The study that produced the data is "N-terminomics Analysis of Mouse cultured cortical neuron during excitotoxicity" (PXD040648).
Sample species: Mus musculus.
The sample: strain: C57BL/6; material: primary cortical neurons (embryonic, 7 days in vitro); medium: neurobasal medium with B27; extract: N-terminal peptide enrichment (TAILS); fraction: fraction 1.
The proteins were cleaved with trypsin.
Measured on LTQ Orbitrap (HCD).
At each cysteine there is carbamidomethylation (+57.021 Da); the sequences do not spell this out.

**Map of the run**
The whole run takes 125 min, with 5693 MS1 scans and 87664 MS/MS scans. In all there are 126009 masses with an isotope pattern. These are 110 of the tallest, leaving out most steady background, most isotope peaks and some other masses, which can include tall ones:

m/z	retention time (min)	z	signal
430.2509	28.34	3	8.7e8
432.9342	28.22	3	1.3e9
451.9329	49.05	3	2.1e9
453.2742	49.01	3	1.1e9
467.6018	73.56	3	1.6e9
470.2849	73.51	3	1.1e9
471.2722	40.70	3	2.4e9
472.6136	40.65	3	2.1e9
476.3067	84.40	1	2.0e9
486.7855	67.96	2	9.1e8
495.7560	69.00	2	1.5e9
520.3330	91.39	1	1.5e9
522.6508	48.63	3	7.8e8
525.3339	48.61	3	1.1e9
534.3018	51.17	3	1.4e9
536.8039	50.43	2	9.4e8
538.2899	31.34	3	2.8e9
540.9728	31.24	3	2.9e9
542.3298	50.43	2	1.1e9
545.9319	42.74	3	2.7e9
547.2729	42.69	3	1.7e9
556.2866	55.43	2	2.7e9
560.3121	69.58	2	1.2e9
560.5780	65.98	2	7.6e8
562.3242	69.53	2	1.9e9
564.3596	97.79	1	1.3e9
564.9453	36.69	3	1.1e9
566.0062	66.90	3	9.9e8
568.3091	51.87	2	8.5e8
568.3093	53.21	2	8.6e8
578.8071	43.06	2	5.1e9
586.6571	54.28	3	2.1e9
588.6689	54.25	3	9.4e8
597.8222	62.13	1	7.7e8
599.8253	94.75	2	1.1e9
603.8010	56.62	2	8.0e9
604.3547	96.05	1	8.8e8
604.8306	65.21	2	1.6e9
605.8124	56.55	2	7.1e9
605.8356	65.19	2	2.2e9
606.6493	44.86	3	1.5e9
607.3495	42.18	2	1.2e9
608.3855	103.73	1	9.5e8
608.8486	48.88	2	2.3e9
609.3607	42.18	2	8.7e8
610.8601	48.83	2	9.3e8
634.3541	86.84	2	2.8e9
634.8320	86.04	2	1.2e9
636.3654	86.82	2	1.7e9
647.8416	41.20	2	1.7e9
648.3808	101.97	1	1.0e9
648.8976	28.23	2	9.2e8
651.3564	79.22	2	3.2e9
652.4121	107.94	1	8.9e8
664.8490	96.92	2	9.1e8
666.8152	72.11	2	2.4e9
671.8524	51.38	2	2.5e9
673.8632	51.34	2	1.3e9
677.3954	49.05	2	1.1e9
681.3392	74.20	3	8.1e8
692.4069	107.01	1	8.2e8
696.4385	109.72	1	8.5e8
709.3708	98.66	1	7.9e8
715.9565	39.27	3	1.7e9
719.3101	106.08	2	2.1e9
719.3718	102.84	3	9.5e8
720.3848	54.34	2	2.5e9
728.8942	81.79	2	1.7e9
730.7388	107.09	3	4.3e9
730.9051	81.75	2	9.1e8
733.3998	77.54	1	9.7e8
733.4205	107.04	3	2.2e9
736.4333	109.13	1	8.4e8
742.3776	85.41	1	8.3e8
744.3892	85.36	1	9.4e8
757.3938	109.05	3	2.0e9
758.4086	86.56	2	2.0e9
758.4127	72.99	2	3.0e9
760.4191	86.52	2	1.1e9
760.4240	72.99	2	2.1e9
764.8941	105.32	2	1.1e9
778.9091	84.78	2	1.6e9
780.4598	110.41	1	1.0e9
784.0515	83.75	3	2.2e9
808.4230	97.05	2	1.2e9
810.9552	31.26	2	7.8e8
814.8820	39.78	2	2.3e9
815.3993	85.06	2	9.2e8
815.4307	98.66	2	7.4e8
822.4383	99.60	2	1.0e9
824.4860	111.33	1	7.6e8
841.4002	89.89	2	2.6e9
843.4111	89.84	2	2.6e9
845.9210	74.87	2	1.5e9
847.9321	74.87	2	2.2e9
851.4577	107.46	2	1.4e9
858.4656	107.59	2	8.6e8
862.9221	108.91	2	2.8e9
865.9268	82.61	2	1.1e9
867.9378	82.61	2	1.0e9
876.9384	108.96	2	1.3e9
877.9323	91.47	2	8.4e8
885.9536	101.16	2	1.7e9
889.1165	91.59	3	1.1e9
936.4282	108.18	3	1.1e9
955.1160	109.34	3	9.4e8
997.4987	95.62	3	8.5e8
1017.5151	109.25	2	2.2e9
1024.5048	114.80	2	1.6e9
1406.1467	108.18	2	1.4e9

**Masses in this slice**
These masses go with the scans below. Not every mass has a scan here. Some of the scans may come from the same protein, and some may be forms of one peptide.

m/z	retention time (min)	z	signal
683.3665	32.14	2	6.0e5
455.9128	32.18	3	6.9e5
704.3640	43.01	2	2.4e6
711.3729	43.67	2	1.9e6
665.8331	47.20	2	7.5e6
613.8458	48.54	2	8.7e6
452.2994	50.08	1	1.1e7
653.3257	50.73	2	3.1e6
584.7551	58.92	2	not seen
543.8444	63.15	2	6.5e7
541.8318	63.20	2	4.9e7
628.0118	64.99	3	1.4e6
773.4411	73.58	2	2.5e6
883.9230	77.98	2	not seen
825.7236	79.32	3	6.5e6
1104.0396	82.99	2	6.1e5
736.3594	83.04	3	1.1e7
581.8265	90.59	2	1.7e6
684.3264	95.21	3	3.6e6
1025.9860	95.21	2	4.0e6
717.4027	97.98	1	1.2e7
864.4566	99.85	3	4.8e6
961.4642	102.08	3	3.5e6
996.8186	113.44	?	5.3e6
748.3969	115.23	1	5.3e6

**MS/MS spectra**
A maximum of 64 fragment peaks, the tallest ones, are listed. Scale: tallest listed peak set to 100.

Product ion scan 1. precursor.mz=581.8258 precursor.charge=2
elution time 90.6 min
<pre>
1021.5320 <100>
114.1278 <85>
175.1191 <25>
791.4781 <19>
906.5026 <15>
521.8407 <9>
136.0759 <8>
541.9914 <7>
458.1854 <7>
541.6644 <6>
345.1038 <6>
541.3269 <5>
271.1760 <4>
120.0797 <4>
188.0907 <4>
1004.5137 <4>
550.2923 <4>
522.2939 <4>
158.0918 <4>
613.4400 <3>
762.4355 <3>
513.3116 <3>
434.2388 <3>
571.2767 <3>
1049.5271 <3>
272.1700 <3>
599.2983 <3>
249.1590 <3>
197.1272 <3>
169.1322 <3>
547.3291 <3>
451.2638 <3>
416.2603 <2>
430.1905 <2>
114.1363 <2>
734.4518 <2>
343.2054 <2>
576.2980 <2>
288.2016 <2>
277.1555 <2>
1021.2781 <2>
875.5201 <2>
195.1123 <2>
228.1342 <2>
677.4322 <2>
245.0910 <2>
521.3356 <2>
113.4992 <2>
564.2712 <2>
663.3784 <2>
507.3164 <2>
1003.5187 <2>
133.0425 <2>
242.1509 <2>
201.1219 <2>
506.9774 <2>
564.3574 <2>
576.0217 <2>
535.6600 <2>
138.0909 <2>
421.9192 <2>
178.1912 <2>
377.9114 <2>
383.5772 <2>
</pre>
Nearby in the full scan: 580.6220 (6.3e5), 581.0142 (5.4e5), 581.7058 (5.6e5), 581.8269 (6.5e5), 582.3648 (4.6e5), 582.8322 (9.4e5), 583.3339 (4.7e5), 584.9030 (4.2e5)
Peptide call: [+28.0313]-LDDNLLYLR (90%)
Source protein: Large ribosomal subunit protein bL19m (Mrpl19, Q9D338)
Ion assignments: 114.1278 [a1], 136.0759 [immonium Y], 158.0918 [y1-NH3], 175.1191 [y1], 228.1342 [int. NL], 249.1590 [int. LY-CO], 271.1760 [y2-NH3], 277.1555 [int. LY], 288.2016 [y2], 345.1038 [int. DDN], 434.2388 [y3-NH3], 451.2638 [y3], 458.1854 [int. DDNL], 547.3291 [y4-NH3], 564.3574 [y4], 599.2983 [b5], 677.4322 [y5], 791.4781 [y6], 906.5026 [y7], 1003.5187 [y8-H2O], 1004.5137 [y8-NH3], 1021.5320 [y8]

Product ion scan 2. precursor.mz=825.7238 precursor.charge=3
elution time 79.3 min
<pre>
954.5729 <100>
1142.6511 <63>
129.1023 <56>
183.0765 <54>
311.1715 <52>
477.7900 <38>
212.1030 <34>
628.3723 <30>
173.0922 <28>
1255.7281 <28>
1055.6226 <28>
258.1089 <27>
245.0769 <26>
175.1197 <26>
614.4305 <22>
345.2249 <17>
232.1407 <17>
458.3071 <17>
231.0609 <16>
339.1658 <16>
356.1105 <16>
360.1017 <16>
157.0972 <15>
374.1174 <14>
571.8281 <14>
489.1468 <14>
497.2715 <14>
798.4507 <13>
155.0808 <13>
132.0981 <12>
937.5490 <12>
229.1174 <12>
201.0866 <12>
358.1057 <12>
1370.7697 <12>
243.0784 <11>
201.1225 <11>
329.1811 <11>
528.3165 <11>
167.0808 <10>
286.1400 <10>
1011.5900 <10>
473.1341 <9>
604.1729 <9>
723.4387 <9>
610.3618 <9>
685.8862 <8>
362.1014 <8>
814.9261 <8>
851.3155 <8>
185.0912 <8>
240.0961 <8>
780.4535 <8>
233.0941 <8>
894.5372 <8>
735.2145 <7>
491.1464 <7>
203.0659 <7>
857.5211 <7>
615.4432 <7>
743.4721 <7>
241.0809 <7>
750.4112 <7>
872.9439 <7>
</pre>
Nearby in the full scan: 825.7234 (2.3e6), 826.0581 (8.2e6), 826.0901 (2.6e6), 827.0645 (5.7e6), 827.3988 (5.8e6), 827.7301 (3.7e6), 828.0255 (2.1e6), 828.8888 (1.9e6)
Peptide call: EAGVEMDDEEDLSTPNEK[+28.0313]LLGR (90%)
Source protein: Aspartate--tRNA ligase, cytoplasmic (Dars1, Q922B2)
Ion assignments: 129.1023 [int. GV-CO], 157.0972 [int. GV], 173.0922 [a2], 175.1197 [y1], 183.0765 [b2-H2O], 201.0866 [b2], 201.1225 [int. LS], 203.0659 [int. DD-CO], 212.1030 [int. PN], 229.1174 [int. VE], 231.0609 [int. DD], 232.1407 [y2], 240.0961 [b3-H2O], 245.0769 [int. DE], 258.1089 [b3], 286.1400 [int. GVE], 339.1658 [b4-H2O], 345.2249 [y3], 356.1105 [int. DEE-H2O], 360.1017 [int. DDE], 362.1014 [int. MDD], 374.1174 [int. DEE], 458.3071 [y4], 477.7900 [y8^2], 489.1468 [int. DDEE], 491.1464 [int. EMDD], 497.2715 [int. PNEK[+28.0313]], 528.3165 [y9^2], 571.8281 [y10^2], 614.4305 [y5], 628.3723 [y11^2], 685.8862 [y12^2], 723.4387 [int. PNEK[+28.0313]LL], 743.4721 [y6], 750.4112 [y13^2], 814.9261 [y14^2], 857.5211 [y7], 937.5490 [y8-NH3], 954.5729 [y8], 1055.6226 [y9], 1142.6511 [y10], 1255.7281 [y11], 1370.7697 [y12]

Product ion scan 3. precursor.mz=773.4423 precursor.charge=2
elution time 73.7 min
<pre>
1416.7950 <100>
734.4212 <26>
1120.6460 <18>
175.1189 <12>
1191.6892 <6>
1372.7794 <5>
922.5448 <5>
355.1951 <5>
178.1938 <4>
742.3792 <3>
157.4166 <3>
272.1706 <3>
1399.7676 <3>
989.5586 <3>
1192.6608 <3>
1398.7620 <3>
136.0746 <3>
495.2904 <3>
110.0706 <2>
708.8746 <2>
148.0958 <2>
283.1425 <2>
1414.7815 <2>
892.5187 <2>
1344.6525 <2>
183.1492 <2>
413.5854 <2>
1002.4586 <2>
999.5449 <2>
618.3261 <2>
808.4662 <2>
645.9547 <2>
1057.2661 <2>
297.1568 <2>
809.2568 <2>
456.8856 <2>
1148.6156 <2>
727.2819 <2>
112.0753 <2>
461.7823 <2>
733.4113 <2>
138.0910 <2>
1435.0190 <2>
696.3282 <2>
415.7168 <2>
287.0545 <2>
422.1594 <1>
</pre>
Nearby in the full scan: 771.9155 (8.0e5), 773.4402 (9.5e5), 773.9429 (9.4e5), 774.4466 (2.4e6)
Peptide call: [+28.0313]-TPQAPTPANLVVGPR (40%)
Source protein: Serine/arginine repetitive matrix protein 2 (Srrm2, Q8BTI8), if the peptide is right
Ion assignments: 175.1189 [y1], 272.1706 [y2], 283.1425 [int. PAN], 297.1568 [int. PQA], 355.1951 [b3], 461.7823 [y9^2], 495.2904 [int. PANLV], 808.4662 [y8-NH3], 922.5448 [y9], 1120.6460 [y11], 1191.6892 [y12], 1399.7676 [y14-NH3], 1416.7950 [y14]

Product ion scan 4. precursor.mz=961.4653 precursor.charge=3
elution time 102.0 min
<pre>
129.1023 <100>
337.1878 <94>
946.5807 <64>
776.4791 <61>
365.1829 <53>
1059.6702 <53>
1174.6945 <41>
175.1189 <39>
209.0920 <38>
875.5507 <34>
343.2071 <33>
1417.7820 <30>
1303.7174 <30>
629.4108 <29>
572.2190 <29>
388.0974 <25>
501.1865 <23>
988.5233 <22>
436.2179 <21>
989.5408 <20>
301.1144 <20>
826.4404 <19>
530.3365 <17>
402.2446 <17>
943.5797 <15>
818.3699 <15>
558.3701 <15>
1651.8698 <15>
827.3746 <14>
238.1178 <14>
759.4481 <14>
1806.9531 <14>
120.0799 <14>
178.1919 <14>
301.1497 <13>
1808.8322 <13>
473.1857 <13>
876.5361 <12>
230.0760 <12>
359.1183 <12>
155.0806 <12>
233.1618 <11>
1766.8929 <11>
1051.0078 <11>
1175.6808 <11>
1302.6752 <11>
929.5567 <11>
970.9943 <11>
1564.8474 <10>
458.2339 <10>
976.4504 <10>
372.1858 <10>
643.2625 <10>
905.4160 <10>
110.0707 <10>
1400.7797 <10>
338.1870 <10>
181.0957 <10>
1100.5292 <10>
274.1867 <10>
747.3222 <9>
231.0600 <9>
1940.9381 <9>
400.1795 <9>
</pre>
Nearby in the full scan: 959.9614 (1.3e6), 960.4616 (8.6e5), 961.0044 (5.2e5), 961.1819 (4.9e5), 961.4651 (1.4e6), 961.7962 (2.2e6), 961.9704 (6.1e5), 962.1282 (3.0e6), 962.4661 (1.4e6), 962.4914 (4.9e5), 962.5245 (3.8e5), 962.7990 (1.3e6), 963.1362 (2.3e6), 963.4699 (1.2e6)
Peptide call: EPGVAGGDVCSSDSFNEDIAVFAK[+28.0313]QVR (90%)
Source protein: Homeobox protein Meis2 (Meis2, P97367)
Ion assignments: 120.0799 [immonium F], 155.0806 [int. PG], 175.1189 [y1], 209.0920 [b2-H2O], 230.0760 [int. GGD], 274.1867 [y2], 301.1144 [int. AGGD], 359.1183 [int. NED], 365.1829 [b4-H2O], 402.2446 [y3], 436.2179 [b5-H2O], 530.3365 [y9^2], 558.3701 [y4], 629.4108 [y5], 759.4481 [y6-NH3], 776.4791 [y6], 826.4404 [y14^2], 875.5507 [y7], 929.5567 [y8-NH3], 946.5807 [y8], 970.9943 [y17^2], 1051.0078 [y18^2], 1059.6702 [y9], 1100.5292 [y19^2], 1174.6945 [y10], 1303.7174 [y11], 1417.7820 [y12], 1564.8474 [y13], 1651.8698 [y14], 1766.8929 [y15], 1940.9381 [y17]

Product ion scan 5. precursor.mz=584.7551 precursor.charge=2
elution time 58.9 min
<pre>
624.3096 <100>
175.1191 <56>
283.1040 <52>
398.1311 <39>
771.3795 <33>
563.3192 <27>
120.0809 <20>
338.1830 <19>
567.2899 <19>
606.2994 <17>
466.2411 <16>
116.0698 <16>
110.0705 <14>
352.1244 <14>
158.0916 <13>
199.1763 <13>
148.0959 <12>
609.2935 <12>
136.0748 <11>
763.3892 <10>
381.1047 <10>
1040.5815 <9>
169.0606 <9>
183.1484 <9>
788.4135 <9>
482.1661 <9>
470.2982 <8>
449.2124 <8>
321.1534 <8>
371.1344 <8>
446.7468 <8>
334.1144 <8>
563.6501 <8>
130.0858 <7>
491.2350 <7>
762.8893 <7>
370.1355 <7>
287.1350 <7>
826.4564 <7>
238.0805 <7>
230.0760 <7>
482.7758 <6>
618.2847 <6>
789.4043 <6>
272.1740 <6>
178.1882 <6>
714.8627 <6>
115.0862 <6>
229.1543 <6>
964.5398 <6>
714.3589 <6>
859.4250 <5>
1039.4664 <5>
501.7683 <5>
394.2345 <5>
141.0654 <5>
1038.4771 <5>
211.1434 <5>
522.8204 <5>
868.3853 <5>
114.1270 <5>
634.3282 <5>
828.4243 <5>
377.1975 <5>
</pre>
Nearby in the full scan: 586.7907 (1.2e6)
Peptide call: [-17.0265]-QGNDFGTQYR (99%)
Source protein: Mitochondrial peptide methionine sulfoxide reductase (Msra, Q9D6Y7)
Ion assignments: 120.0809 [immonium F], 136.0748 [immonium Y], 141.0654 [a2], 158.0916 [y1-NH3], 169.0606 [b2], 175.1191 [y1], 230.0760 [int. ND], 283.1040 [b3], 287.1350 [int. GTQ], 321.1534 [y2-NH3], 338.1830 [y2], 370.1355 [a4], 381.1047 [b4-NH3], 398.1311 [b4], 449.2124 [y3-NH3], 466.2411 [y3], 567.2899 [y4], 606.2994 [y5-H2O], 624.3096 [y5], 771.3795 [y6], 1039.4664 [y9-H2O]

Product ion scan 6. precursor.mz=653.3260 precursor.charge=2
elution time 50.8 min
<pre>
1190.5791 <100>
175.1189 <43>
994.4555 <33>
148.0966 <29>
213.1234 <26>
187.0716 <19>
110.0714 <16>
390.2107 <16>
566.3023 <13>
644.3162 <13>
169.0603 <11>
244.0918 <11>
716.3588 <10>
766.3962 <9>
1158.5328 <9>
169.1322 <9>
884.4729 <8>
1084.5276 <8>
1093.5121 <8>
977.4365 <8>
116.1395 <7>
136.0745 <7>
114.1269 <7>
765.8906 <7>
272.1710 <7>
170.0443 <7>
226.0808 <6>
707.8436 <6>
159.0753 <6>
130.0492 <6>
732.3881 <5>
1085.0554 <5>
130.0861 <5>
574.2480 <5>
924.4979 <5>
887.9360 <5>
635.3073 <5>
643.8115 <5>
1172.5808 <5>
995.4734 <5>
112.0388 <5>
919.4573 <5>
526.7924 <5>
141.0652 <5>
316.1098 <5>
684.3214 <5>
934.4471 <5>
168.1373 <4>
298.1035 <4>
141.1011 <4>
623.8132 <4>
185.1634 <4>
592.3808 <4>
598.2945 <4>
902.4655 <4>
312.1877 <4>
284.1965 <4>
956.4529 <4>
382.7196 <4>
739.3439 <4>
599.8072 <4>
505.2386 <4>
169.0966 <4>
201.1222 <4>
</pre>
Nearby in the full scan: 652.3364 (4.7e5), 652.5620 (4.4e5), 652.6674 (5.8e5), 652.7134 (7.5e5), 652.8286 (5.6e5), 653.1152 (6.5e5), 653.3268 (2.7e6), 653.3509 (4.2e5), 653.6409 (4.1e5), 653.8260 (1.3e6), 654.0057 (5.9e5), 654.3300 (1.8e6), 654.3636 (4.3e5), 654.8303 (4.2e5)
Peptide call: [+28.0313]-SPVPSAFSDQSR (90%)
Source protein: Serine/arginine repetitive matrix protein 2 (Srrm2, Q8BTI8)
Ion assignments: 141.0652 [int. SA-H2O], 159.0753 [int. SA], 175.1189 [y1], 213.1234 [b2], 244.0918 [int. DQ], 284.1965 [a3], 312.1877 [b3], 390.2107 [y3], 505.2386 [y4], 574.2480 [y5-H2O], 644.3162 [p-H2O^2], 739.3439 [y6], 977.4365 [y9-NH3], 994.4555 [y9], 1093.5121 [y10], 1172.5808 [y11-H2O], 1190.5791 [y11]

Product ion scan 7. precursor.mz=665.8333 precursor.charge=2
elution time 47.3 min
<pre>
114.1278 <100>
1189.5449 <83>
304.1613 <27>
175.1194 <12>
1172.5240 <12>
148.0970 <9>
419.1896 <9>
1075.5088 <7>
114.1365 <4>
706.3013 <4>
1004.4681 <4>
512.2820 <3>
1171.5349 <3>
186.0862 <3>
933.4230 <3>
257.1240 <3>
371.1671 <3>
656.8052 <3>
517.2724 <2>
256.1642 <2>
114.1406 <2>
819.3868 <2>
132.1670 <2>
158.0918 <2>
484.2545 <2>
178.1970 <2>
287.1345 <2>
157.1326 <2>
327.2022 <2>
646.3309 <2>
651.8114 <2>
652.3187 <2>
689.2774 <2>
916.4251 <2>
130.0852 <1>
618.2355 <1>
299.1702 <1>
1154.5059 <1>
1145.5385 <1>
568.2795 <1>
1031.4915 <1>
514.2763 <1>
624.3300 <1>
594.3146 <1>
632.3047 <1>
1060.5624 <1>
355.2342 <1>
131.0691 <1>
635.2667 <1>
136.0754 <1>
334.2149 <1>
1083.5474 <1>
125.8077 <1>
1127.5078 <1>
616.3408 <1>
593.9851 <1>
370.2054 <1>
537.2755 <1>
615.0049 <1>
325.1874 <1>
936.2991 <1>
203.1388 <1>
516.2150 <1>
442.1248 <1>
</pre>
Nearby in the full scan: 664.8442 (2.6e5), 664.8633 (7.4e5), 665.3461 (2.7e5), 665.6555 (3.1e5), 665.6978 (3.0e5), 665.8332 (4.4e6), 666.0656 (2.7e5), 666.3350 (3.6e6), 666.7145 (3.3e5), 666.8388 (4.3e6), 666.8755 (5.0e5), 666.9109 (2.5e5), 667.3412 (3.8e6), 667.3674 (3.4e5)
Peptide call: [+28.0313]-INAANIATDDER (90%)
Source protein: Sodium/potassium-transporting ATPase subunit beta-2 (Atp1b2, P14231)
Ion assignments: 114.1278 [a1], 158.0918 [y1-NH3], 175.1194 [y1], 186.0862 [int. NA], 256.1642 [b2], 257.1240 [int. NAA], 287.1345 [y2-NH3], 299.1702 [int. ANI], 304.1613 [y2], 327.2022 [b3], 371.1671 [int. NAAN], 419.1896 [y3], 512.2820 [b5], 618.2355 [y5-NH3], 635.2667 [y5], 689.2774 [y6-NH3], 706.3013 [y6], 819.3868 [y7], 933.4230 [y8], 1004.4681 [y9], 1075.5088 [y10], 1171.5349 [y11-H2O], 1172.5240 [y11-NH3], 1189.5449 [y11]

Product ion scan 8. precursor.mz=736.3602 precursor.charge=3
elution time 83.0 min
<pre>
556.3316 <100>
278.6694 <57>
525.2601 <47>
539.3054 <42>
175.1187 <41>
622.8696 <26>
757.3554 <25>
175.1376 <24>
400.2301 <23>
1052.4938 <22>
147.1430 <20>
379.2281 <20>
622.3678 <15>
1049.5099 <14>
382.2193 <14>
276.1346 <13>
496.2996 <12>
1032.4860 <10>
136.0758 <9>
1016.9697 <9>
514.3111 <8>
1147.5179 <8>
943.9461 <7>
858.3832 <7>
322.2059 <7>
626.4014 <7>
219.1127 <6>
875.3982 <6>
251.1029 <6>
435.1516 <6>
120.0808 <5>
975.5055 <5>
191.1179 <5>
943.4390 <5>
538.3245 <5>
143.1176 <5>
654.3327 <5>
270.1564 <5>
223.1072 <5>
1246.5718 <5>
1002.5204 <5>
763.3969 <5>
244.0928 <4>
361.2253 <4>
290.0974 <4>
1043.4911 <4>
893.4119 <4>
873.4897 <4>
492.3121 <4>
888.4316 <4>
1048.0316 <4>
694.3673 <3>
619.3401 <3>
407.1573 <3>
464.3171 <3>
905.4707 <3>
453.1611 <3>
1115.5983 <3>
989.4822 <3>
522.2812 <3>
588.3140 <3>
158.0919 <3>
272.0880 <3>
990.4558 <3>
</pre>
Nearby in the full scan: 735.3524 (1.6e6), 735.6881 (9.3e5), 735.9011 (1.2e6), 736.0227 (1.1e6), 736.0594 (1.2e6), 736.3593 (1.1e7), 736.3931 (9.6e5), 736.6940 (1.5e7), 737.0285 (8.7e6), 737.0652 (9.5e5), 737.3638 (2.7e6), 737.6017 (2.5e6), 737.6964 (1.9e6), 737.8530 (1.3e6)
Peptide call: [+32.0564]-AAFGISDSYVDGSSFDPQRR (90%)
Source protein: Serine/arginine repetitive matrix protein 2 (Srrm2, Q8BTI8)
Ion assignments: 120.0808 [immonium F], 136.0758 [immonium Y], 147.1430 [a2], 158.0919 [y1-NH3], 175.1187 [y1], 175.1376 [b2], 191.1179 [int. AF-CO], 219.1127 [int. AF], 223.1072 [int. SY-CO], 251.1029 [int. SY], 270.1564 [y4-NH3^2], 272.0880 [int. SDS-H2O], 276.1346 [int. AFG], 278.6694 [y4^2], 290.0974 [int. SDS], 322.2059 [b3], 379.2281 [b4], 382.2193 [int. PQR], 453.1611 [int. SDSY], 464.3171 [a5], 492.3121 [b5], 525.2601 [y9^2], 538.3245 [y4-H2O], 539.3054 [y4-NH3], 556.3316 [y4], 654.3327 [y5-NH3], 694.3673 [b7], 757.3554 [y13^2], 763.3969 [b8-H2O], 858.3832 [y15^2], 888.4316 [y7-NH3], 943.4390 [y17^2], 943.9461 [y17^2 iso1], 1016.9697 [b19^2], 1032.4860 [y9-NH3], 1043.4911 [y19-H2O^2], 1049.5099 [y9], 1052.4938 [y19^2], 1147.5179 [y10-NH3], 1246.5718 [y11-NH3]

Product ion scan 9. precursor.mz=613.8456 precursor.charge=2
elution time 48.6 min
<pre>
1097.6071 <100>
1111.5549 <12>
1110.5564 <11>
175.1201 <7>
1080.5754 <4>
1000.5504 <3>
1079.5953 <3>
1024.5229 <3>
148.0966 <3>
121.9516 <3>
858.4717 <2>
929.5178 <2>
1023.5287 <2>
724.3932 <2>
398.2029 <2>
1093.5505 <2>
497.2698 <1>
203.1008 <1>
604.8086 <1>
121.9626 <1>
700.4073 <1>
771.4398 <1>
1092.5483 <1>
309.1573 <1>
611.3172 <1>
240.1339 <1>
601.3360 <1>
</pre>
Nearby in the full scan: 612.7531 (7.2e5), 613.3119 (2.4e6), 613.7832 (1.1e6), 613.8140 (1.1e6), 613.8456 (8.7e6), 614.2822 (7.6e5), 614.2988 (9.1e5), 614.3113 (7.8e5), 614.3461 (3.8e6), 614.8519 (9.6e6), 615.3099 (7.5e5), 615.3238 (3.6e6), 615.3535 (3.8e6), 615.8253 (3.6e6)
Peptide call: [+28.0313]-TPAASAVNLAGAR (90%)
Source protein: Serine/arginine repetitive matrix protein 2 (Srrm2, Q8BTI8)
Ion assignments: 175.1201 [y1], 240.1339 [int. PAA], 398.2029 [int. PAASA], 497.2698 [int. PAASAV], 601.3360 [y6], 700.4073 [y7], 771.4398 [y8], 858.4717 [y9], 929.5178 [y10], 1000.5504 [y11], 1079.5953 [y12-H2O], 1080.5754 [y12-NH3], 1097.6071 [y12]

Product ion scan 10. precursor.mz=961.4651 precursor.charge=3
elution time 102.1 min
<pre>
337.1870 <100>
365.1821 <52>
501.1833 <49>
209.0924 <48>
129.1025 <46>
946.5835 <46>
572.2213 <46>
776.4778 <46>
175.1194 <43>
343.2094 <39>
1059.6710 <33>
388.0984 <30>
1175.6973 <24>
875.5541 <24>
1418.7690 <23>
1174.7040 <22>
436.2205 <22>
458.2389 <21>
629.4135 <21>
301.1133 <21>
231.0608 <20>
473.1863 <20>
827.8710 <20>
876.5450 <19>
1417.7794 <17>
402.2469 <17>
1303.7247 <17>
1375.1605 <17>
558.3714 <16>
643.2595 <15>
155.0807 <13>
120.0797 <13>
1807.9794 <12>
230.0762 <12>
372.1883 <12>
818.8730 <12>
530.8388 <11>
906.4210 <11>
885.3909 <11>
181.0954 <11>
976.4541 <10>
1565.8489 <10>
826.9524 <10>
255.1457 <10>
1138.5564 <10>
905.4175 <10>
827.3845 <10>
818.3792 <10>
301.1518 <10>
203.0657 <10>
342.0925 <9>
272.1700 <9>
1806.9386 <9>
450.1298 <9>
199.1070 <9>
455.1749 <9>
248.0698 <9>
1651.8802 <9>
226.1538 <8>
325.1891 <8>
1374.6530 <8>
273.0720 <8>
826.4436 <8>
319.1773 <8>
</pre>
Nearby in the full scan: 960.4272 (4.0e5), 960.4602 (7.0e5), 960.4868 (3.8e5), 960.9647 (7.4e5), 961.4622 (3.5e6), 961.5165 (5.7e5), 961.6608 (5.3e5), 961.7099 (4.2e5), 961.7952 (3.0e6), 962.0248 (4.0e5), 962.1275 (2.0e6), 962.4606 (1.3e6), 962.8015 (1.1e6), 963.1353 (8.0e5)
Peptide call: EPGVAGGDVCSSDSFNEDIAVFAK[+28.0313]QVR (40%)
Source protein: Homeobox protein Meis2 (Meis2, P97367), if the peptide is right
Ion assignments: 120.0797 [immonium F], 175.1194 [y1], 199.1070 [a2], 209.0924 [b2-H2O], 230.0762 [int. GGD], 301.1133 [int. AGGD], 325.1891 [int. PGVA], 365.1821 [b4-H2O], 402.2469 [y3], 436.2205 [b5-H2O], 450.1298 [int. CSSD], 558.3714 [y4], 629.4135 [y5], 776.4778 [y6], 826.4436 [y14^2], 826.9524 [y14^2 iso1], 875.5541 [y7], 946.5835 [y8], 1059.6710 [y9], 1174.7040 [y10], 1175.6973 [y10 iso1], 1303.7247 [y11], 1417.7794 [y12], 1651.8802 [y14]

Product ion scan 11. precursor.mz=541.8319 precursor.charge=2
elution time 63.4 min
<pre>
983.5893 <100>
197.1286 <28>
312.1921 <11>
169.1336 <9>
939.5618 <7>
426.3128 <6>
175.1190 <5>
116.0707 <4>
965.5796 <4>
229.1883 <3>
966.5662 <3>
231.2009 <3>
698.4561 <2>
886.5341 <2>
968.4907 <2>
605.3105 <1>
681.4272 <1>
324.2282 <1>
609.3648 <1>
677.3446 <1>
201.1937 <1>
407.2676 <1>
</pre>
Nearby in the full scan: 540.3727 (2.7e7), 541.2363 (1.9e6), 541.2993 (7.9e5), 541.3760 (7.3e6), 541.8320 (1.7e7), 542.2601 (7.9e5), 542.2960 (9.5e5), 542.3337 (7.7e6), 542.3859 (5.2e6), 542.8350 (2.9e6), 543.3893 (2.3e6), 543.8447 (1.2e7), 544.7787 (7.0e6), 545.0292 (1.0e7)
Peptide call: [+28.0313]-APSTPLLTVR (40%)
Source protein: Eukaryotic translation initiation factor 2A (Eif2a, Q8BJW6), if the peptide is right
Ion assignments: 169.1336 [a2], 175.1190 [y1], 197.1286 [b2], 312.1921 [int. TPL], 324.2282 [int. PLL], 609.3648 [int. PSTPLL], 681.4272 [y6-NH3], 698.4561 [y6], 886.5341 [y8], 965.5796 [y9-H2O], 966.5662 [y9-NH3], 983.5893 [y9]

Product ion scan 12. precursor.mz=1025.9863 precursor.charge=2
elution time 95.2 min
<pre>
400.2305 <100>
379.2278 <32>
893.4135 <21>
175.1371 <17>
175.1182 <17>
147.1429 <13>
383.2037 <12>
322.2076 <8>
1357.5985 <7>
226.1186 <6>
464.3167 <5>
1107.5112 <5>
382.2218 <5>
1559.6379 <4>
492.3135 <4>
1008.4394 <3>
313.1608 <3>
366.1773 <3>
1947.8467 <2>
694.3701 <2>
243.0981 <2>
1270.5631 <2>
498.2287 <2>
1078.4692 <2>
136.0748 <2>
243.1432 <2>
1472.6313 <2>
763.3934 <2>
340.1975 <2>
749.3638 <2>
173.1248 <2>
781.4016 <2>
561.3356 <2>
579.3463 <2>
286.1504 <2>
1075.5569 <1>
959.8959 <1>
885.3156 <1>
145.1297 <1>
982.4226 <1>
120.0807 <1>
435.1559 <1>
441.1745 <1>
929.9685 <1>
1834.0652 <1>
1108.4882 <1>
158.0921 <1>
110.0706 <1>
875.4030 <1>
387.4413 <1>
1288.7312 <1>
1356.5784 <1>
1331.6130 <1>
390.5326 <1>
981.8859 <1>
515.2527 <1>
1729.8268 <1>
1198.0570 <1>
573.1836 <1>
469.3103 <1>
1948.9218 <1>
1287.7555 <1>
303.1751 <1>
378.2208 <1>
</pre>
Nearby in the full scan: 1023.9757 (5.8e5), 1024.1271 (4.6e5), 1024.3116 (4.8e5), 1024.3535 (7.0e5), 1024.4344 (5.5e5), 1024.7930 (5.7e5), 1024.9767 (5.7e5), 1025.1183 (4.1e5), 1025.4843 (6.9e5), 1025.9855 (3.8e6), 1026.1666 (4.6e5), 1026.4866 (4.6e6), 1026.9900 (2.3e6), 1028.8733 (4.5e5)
Compared with scan 8, this peptide measures about 156.10 Da lighter. Shared peaks include scan 8's b2, b3, b4, b5, b7 and y1. Moved by the same mass: that scan's y4 to 400.2305 (y3 here), y9 to 893.4135 (y8 here).
Peptide call: [+32.0564]-AAFGISDSYVDGSSFDPQR (90%)
Source protein: Serine/arginine repetitive matrix protein 2 (Srrm2, Q8BTI8)
Ion assignments: 120.0807 [immonium F], 136.0748 [immonium Y], 147.1429 [a2], 158.0921 [y1-NH3], 175.1182 [y1], 175.1371 [b2], 226.1186 [int. PQ], 286.1504 [y2-NH3], 303.1751 [y2], 322.2076 [b3], 379.2278 [b4], 382.2218 [y3-H2O], 383.2037 [y3-NH3], 400.2305 [y3], 464.3167 [a5], 492.3135 [b5], 498.2287 [y4-NH3], 515.2527 [y4], 561.3356 [b6-H2O], 579.3463 [b6], 694.3701 [b7], 749.3638 [y6], 763.3934 [b8-H2O], 781.4016 [b8], 875.4030 [y8-H2O], 893.4135 [y8], 1008.4394 [y9], 1107.5112 [y10], 1270.5631 [y11], 1357.5985 [y12], 1472.6313 [y13], 1559.6379 [y14], 1947.8467 [y18]

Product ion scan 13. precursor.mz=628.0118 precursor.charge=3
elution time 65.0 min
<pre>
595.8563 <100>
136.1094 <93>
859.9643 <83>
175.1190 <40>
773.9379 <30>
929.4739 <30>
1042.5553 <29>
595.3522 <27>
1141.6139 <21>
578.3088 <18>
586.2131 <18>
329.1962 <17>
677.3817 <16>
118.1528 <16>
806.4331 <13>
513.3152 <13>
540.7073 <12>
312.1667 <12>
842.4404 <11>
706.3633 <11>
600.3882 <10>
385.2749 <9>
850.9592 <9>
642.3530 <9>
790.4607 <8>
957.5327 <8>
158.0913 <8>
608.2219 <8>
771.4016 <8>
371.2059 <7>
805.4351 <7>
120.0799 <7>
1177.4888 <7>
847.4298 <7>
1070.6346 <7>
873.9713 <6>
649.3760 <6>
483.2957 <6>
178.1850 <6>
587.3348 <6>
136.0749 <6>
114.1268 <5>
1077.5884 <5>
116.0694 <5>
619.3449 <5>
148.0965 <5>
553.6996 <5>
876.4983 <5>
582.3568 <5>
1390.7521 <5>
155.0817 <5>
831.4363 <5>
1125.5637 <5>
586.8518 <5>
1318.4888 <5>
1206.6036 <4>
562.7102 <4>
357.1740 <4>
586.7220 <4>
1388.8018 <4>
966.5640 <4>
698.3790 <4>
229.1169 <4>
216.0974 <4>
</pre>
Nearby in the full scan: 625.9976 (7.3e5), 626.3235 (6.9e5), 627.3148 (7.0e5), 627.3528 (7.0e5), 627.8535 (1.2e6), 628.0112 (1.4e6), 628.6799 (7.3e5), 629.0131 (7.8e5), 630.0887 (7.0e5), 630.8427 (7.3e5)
Peptide call: [+32.0564]-MGDSASK[+32.0564]VISAEEALPGR (90%)
Source protein: Mitochondrial peptide methionine sulfoxide reductase (Msra, Q9D6Y7)
Ion assignments: 136.1094 [a1], 155.0817 [int. PG], 158.0913 [y1-NH3], 175.1190 [y1], 312.1667 [y3-NH3], 329.1962 [y3], 371.2059 [b7^2], 513.3152 [y5], 642.3530 [y6], 771.4016 [y7], 773.9379 [y15^2], 842.4404 [y8], 850.9592 [y17-H2O^2], 859.9643 [y17^2], 929.4739 [y9], 1042.5553 [y10], 1141.6139 [y11], 1388.8018 [y13]

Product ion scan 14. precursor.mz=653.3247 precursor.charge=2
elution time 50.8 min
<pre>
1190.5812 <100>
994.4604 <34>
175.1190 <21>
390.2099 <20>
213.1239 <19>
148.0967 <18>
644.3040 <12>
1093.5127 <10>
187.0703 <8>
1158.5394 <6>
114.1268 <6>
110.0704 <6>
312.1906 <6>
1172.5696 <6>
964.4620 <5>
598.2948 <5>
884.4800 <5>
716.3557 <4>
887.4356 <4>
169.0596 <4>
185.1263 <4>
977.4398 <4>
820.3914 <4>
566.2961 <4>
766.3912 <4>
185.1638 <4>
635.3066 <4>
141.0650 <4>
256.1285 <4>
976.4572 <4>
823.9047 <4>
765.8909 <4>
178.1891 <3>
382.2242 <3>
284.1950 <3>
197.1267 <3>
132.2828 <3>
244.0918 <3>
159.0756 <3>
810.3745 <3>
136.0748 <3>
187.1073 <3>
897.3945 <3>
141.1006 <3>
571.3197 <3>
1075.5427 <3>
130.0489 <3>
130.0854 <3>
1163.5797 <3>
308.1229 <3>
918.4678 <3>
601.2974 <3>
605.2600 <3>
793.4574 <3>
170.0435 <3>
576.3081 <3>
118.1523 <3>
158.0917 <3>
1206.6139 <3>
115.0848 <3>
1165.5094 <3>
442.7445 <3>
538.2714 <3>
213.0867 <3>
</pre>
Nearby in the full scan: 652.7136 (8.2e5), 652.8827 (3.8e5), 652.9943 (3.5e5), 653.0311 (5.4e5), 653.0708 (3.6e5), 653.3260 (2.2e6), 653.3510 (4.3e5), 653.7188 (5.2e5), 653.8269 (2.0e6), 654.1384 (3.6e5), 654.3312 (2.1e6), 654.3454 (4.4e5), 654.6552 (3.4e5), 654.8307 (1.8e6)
The same precursor as scan 6 and at about the same time. Recurring here: that scan's b2, b3, y1, y3, y9 and y11.
Peptide call: [+28.0313]-SPVPSAFSDQSR (90%)
Source protein: Serine/arginine repetitive matrix protein 2 (Srrm2, Q8BTI8)
Ion assignments: 141.0650 [int. SA-H2O], 158.0917 [y1-NH3], 159.0756 [int. SA], 175.1190 [y1], 185.1263 [a2], 197.1267 [int. PV], 213.1239 [b2], 244.0918 [int. DQ], 256.1285 [int. PSA], 284.1950 [a3], 312.1906 [b3], 390.2099 [y3], 605.2600 [int. PSAFSD], 810.3745 [y7], 976.4572 [y9-H2O], 977.4398 [y9-NH3], 994.4604 [y9], 1172.5696 [y11-H2O], 1190.5812 [y11]

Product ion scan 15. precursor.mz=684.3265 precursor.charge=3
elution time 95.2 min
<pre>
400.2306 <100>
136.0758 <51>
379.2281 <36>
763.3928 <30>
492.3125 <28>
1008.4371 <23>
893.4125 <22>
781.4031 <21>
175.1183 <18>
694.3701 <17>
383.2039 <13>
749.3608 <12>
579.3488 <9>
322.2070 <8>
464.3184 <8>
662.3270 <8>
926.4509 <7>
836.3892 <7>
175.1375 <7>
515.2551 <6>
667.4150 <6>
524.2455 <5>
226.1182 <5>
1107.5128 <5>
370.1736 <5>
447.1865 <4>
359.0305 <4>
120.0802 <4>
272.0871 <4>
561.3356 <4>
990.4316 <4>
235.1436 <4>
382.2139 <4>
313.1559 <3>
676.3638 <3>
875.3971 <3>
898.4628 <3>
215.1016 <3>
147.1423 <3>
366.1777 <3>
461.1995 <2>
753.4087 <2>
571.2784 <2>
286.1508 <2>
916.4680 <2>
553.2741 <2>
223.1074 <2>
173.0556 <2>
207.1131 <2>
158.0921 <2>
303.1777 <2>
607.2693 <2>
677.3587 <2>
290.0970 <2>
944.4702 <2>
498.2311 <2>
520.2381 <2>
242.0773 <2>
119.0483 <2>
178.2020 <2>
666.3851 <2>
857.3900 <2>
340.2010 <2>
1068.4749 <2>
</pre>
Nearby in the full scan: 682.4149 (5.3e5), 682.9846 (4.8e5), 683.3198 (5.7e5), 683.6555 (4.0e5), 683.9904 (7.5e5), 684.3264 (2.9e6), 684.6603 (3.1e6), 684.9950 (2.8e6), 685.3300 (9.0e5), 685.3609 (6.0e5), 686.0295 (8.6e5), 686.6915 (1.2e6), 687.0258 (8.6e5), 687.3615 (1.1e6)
The same neutral mass as scan 12, at another charge and at about the same time. Shared peaks include that scan's y1, y2, y3, y4, y6, y8, y9 and y10.
Peptide call: [+32.0564]-AAFGISDSYVDGSSFDPQR (90%)
Source protein: Serine/arginine repetitive matrix protein 2 (Srrm2, Q8BTI8)
Ion assignments: 120.0802 [immonium F], 136.0758 [immonium Y], 147.1423 [a2], 158.0921 [y1-NH3], 173.0556 [int. DG], 175.1183 [y1], 175.1375 [b2], 215.1016 [int. VD], 226.1182 [int. PQ], 272.0871 [int. SDS-H2O], 286.1508 [y2-NH3], 290.0970 [int. SDS], 303.1777 [y2], 322.2070 [b3], 366.1777 [y6-H2O^2], 379.2281 [b4], 383.2039 [y3-NH3], 400.2306 [y3], 447.1865 [int. SFDP], 464.3184 [a5], 492.3125 [b5], 498.2311 [y4-NH3], 515.2551 [y4], 561.3356 [b6-H2O], 579.3488 [b6], 662.3270 [y5], 676.3638 [b7-H2O], 694.3701 [b7], 749.3608 [y6], 753.4087 [a8], 763.3928 [b8-H2O], 781.4031 [b8], 836.3892 [y7], 875.3971 [y8-H2O], 893.4125 [y8], 916.4680 [a9], 926.4509 [b9-H2O], 944.4702 [b9], 990.4316 [y9-H2O], 1008.4371 [y9], 1107.5128 [y10]

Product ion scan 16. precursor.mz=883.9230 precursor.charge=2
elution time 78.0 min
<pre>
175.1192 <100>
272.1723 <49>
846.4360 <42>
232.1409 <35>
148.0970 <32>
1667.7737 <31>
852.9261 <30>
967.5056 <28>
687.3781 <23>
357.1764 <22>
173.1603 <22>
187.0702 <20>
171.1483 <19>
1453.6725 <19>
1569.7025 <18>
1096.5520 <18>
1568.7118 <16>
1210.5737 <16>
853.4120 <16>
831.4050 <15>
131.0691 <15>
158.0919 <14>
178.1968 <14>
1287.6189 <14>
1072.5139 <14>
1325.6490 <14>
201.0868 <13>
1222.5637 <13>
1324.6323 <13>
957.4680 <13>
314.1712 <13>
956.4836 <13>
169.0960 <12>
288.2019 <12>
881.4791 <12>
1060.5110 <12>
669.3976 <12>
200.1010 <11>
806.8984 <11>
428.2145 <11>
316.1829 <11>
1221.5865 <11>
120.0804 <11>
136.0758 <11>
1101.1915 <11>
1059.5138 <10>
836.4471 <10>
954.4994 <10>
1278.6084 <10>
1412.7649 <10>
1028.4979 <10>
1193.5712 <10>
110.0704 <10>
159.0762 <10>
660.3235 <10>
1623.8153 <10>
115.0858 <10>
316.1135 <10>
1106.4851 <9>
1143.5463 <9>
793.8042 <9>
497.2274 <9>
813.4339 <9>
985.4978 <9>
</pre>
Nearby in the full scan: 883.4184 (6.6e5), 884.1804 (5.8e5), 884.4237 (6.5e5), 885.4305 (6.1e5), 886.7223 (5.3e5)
Peptide call: [+28.0313]-AVDENNESTACFLIR (90%)
Source protein: Rabankyrin-5 (Ankfy1, Q810B6)
Ion assignments: 120.0804 [immonium F], 158.0919 [y1-NH3], 171.1483 [a2], 175.1192 [y1], 288.2019 [y2], 314.1712 [b3], 967.5056 [y8], 1096.5520 [y9], 1193.5712 [y10-NH3], 1324.6323 [y11], 1453.6725 [y12], 1568.7118 [y13], 1569.7025 [y13 iso1], 1667.7737 [y14]

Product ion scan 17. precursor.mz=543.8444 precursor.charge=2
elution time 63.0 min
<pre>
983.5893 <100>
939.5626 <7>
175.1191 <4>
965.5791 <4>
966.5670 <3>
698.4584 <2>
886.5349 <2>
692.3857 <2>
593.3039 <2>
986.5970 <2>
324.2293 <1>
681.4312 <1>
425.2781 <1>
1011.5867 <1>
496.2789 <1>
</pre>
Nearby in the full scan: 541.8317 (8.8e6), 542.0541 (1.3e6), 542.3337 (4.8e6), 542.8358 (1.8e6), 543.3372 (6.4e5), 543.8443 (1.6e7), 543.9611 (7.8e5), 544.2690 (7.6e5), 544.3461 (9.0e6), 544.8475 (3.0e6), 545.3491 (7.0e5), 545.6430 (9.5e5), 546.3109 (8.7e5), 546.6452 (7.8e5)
Peptide call: [+32.0564]-APSTPLLTVR (40%)
Source protein: Eukaryotic translation initiation factor 2A (Eif2a, Q8BJW6), if the peptide is right
Ion assignments: 175.1191 [y1], 324.2293 [int. PLL], 425.2781 [int. TPLL], 496.2789 [int. PSTPL], 681.4312 [y6-NH3], 698.4584 [y6], 886.5349 [y8], 965.5791 [y9-H2O], 966.5670 [y9-NH3], 983.5893 [y9]

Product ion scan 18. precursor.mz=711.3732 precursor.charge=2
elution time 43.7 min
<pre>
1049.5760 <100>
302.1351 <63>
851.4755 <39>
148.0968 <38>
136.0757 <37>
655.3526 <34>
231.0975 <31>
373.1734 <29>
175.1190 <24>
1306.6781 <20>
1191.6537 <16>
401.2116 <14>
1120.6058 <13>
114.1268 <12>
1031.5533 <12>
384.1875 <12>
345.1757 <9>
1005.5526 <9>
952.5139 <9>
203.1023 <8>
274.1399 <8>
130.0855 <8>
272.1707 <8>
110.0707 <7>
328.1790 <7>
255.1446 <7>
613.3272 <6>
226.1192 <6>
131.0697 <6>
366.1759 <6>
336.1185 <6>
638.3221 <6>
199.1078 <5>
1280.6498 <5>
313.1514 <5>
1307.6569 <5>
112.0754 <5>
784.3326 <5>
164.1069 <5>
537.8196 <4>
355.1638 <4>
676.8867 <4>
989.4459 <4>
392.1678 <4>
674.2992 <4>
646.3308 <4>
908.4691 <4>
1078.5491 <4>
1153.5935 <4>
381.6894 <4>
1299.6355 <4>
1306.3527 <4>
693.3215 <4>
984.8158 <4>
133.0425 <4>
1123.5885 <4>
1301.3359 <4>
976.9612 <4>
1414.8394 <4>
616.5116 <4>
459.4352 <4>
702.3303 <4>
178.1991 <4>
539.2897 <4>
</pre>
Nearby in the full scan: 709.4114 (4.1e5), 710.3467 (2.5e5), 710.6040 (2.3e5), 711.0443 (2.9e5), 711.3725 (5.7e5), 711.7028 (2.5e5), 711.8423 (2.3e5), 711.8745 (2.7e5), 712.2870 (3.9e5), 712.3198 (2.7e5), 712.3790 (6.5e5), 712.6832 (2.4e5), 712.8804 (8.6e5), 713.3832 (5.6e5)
Peptide call: [+28.0313]-SDAAPTPVPQSAPR (90%)
Source protein: Eukaryotic translation initiation factor 2A (Eif2a, Q8BJW6)
Ion assignments: 175.1190 [y1], 199.1078 [int. PT], 203.1023 [a2], 226.1192 [int. PQ], 231.0975 [b2], 255.1446 [y2-NH3], 272.1707 [y2], 274.1399 [a3], 302.1351 [b3], 313.1514 [int. PQS], 345.1757 [a4], 355.1638 [b4-H2O], 373.1734 [b4], 384.1875 [int. PQSA], 638.3221 [y6-NH3], 655.3526 [y6], 851.4755 [y8], 952.5139 [y9], 1049.5760 [y10], 1120.6058 [y11], 1191.6537 [y12], 1306.6781 [y13]

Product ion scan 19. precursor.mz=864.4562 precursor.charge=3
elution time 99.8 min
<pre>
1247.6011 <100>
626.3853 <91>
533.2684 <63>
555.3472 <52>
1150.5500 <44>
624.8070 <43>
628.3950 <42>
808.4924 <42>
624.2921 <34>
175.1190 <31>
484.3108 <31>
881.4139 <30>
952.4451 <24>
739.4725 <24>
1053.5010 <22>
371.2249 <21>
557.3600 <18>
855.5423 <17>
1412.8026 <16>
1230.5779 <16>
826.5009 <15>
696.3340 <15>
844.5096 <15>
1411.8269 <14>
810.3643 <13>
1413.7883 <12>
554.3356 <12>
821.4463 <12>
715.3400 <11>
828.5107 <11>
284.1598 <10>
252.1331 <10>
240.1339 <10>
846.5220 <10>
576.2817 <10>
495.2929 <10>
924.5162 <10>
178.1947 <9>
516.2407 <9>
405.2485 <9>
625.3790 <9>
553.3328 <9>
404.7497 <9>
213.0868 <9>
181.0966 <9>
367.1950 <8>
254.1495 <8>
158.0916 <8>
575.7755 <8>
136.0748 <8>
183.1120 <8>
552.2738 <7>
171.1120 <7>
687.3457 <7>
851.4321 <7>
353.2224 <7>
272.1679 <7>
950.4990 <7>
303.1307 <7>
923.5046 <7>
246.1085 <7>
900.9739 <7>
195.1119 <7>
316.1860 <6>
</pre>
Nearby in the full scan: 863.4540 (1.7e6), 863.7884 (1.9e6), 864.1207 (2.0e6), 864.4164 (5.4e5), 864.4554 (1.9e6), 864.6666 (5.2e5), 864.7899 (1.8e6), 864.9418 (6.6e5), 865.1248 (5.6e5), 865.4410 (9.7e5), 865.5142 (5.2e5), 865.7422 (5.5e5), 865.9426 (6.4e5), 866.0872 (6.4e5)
Peptide call: [+32.0564]-TPAALAALSLTGSGTPPTAANYPSSSR (40%)
Source protein: Serine/arginine repetitive matrix protein 2 (Srrm2, Q8BTI8), if the peptide is right
Ion assignments: 136.0748 [immonium Y], 158.0916 [y1-NH3], 175.1190 [y1], 195.1119 [int. PP], 240.1339 [int. PAA], 246.1085 [int. TGS], 303.1307 [int. TGSG], 367.1950 [int. PPTA], 495.2929 [int. PAALAA], 516.2407 [y5-NH3], 533.2684 [y5], 552.2738 [int. PPTAAN], 557.3600 [b6], 575.7755 [y11^2], 576.2817 [y11^2 iso1], 628.3950 [b7], 696.3340 [y6], 810.3643 [y7], 828.5107 [b9], 881.4139 [y8], 952.4451 [y9], 1053.5010 [y10], 1150.5500 [y11], 1230.5779 [y12-NH3], 1247.6011 [y12]

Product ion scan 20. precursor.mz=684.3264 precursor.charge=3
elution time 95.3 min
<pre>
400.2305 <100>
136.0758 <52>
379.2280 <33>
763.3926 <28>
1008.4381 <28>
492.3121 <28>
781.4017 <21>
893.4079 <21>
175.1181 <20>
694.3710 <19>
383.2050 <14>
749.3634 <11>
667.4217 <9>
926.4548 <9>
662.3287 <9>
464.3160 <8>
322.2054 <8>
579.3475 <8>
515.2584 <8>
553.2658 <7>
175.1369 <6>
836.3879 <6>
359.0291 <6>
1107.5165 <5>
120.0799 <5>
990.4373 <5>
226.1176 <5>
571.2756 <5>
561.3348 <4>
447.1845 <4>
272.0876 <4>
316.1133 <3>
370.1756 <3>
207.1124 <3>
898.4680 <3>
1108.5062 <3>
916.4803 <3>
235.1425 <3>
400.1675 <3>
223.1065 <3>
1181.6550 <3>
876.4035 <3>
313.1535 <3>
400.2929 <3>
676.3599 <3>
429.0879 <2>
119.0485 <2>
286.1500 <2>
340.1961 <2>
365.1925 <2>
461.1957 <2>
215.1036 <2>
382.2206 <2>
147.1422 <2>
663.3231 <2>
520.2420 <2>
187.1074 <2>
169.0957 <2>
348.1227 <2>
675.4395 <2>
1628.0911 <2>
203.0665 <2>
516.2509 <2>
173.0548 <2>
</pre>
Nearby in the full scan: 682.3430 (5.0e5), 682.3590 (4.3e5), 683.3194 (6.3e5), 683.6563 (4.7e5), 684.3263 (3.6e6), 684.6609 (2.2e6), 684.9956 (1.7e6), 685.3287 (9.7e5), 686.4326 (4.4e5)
The same precursor as scan 15 and at about the same time. Shared peaks include scan 15's y3, y4, y5, y6, y7, y8, y9 and y10.
Peptide call: [+32.0564]-AAFGISDSYVDGSSFDPQR (90%)
Source protein: Serine/arginine repetitive matrix protein 2 (Srrm2, Q8BTI8)
Ion assignments: 120.0799 [immonium F], 136.0758 [immonium Y], 147.1422 [a2], 173.0548 [int. DG], 175.1181 [y1], 175.1369 [b2], 187.1074 [int. VD-CO], 203.0665 [int. SD], 215.1036 [int. VD], 226.1176 [int. PQ], 286.1500 [y2-NH3], 322.2054 [b3], 379.2280 [b4], 382.2206 [y3-H2O], 383.2050 [y3-NH3], 400.2305 [y3], 447.1845 [int. SFDP], 464.3160 [a5], 492.3121 [b5], 515.2584 [y4], 561.3348 [b6-H2O], 579.3475 [b6], 662.3287 [y5], 676.3599 [b7-H2O], 694.3710 [b7], 749.3634 [y6], 763.3926 [b8-H2O], 781.4017 [b8], 836.3879 [y7], 893.4079 [y8], 926.4548 [b9-H2O], 990.4373 [y9-H2O], 1008.4381 [y9], 1107.5165 [y10]

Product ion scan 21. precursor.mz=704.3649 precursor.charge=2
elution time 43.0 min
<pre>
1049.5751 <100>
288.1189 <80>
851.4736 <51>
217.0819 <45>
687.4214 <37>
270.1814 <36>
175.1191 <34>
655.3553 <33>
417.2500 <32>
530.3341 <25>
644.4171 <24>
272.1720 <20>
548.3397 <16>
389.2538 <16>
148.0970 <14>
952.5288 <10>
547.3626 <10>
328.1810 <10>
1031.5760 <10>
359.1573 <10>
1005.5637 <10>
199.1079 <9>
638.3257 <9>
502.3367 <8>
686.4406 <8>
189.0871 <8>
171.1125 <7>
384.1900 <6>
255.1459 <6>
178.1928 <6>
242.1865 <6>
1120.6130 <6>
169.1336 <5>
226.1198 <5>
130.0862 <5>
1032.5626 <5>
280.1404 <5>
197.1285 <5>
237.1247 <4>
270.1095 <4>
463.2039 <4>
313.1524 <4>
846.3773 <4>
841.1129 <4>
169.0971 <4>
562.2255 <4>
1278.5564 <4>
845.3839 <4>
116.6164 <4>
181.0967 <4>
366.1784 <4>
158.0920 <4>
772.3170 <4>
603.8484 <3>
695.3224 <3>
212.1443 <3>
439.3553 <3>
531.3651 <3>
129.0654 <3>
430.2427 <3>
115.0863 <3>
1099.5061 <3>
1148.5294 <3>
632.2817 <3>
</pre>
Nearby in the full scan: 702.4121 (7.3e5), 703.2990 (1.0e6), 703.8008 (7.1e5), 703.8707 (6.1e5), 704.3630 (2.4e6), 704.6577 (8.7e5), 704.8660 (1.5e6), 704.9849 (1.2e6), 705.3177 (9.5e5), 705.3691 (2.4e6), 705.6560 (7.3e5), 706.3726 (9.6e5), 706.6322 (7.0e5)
Peptide call: unidentified

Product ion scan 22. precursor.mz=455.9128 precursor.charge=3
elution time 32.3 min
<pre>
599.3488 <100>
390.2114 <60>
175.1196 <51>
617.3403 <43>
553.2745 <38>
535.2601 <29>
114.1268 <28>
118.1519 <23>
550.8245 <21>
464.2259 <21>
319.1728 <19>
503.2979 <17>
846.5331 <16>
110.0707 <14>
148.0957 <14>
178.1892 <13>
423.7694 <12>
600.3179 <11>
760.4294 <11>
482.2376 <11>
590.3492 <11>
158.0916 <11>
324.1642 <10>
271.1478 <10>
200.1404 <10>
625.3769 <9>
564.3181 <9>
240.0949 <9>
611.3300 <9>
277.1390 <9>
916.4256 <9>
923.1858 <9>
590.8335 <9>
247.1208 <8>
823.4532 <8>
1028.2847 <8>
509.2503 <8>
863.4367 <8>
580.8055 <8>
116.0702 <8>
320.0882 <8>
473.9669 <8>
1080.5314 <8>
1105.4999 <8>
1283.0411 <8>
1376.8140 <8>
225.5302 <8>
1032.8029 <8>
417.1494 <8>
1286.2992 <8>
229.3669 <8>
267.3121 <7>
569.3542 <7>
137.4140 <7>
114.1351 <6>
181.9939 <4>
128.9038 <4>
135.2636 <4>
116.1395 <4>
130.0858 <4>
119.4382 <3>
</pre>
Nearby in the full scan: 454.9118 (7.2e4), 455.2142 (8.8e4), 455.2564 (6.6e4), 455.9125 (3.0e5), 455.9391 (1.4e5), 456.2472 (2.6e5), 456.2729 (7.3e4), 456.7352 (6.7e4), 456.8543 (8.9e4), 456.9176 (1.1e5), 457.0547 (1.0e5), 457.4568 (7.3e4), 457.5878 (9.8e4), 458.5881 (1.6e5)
Peptide call: [+28.0313]-SAHGTAPVNIAGSR (90%)
Source protein: Serine/arginine repetitive matrix protein 2 (Srrm2, Q8BTI8)
Ion assignments: 110.0707 [immonium H], 116.0702 [b1], 158.0916 [y1-NH3], 175.1196 [y1], 277.1390 [b6^2], 319.1728 [y3], 324.1642 [b3], 390.2114 [y4], 464.2259 [b5-H2O], 482.2376 [b5], 503.2979 [y5], 535.2601 [b6-H2O], 553.2745 [b6], 600.3179 [y6-NH3], 617.3403 [y6], 863.4367 [b9]

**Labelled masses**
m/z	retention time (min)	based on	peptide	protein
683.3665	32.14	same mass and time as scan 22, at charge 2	[+28.0313]-SAHGTAPVNIAGSR	Srrm2
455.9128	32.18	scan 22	[+28.0313]-SAHGTAPVNIAGSR	Srrm2
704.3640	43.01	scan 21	unknown	-
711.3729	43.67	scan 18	[+28.0313]-SDAAPTPVPQSAPR	Eif2a
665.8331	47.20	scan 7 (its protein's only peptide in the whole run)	[+28.0313]-INAANIATDDER	Atp1b2 (rests on one peptide)
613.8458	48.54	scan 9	[+28.0313]-TPAASAVNLAGAR	Srrm2
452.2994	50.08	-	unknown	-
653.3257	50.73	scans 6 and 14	[+28.0313]-SPVPSAFSDQSR	Srrm2
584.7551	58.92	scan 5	[-17.0265]-QGNDFGTQYR	Msra
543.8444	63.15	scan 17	[+32.0564]-APSTPLLTVR (only a guess)	Eif2a, if the peptide is right
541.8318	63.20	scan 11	[+28.0313]-APSTPLLTVR (only a guess)	Eif2a, if the peptide is right
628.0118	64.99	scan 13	[+32.0564]-MGDSASK[+32.0564]VISAEEALPGR	Msra
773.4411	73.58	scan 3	[+28.0313]-TPQAPTPANLVVGPR (only a guess)	Srrm2, if the peptide is right
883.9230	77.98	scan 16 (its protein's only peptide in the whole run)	[+28.0313]-AVDENNESTACFLIR	Ankfy1 (rests on one peptide)
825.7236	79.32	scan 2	EAGVEMDDEEDLSTPNEK[+28.0313]LLGR	Dars1
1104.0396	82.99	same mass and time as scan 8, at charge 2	[+32.0564]-AAFGISDSYVDGSSFDPQRR	Srrm2
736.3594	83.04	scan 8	[+32.0564]-AAFGISDSYVDGSSFDPQRR	Srrm2
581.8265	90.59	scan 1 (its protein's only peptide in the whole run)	[+28.0313]-LDDNLLYLR	Mrpl19 (rests on one peptide)
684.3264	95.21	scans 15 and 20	[+32.0564]-AAFGISDSYVDGSSFDPQR	Srrm2
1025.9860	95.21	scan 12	[+32.0564]-AAFGISDSYVDGSSFDPQR	Srrm2
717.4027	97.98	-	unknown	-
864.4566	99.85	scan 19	[+32.0564]-TPAALAALSLTGSGTPPTAANYPSSSR (only a guess)	Srrm2, if the peptide is right
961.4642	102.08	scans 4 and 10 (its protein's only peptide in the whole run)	EPGVAGGDVCSSDSFNEDIAVFAK[+28.0313]QVR	Meis2 (rests on one peptide)
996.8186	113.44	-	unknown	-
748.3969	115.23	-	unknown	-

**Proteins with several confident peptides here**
- Scans 5 and 13: 2 peptides of Mitochondrial peptide methionine sulfoxide reductase (Msra, Q9D6Y7). These scans cover residues 21-38 and 147-156 of its 233 residues.
- Scans 6, 8, 9, 12, 14, 15, 20 and 22: 5 peptides of Serine/arginine repetitive matrix protein 2 (Srrm2, Q8BTI8). These scans cover residues 137-156, 2241-2253, 2296-2309 and 2404-2415 of its 2703 residues. Scans 3 and 19 may belong here too.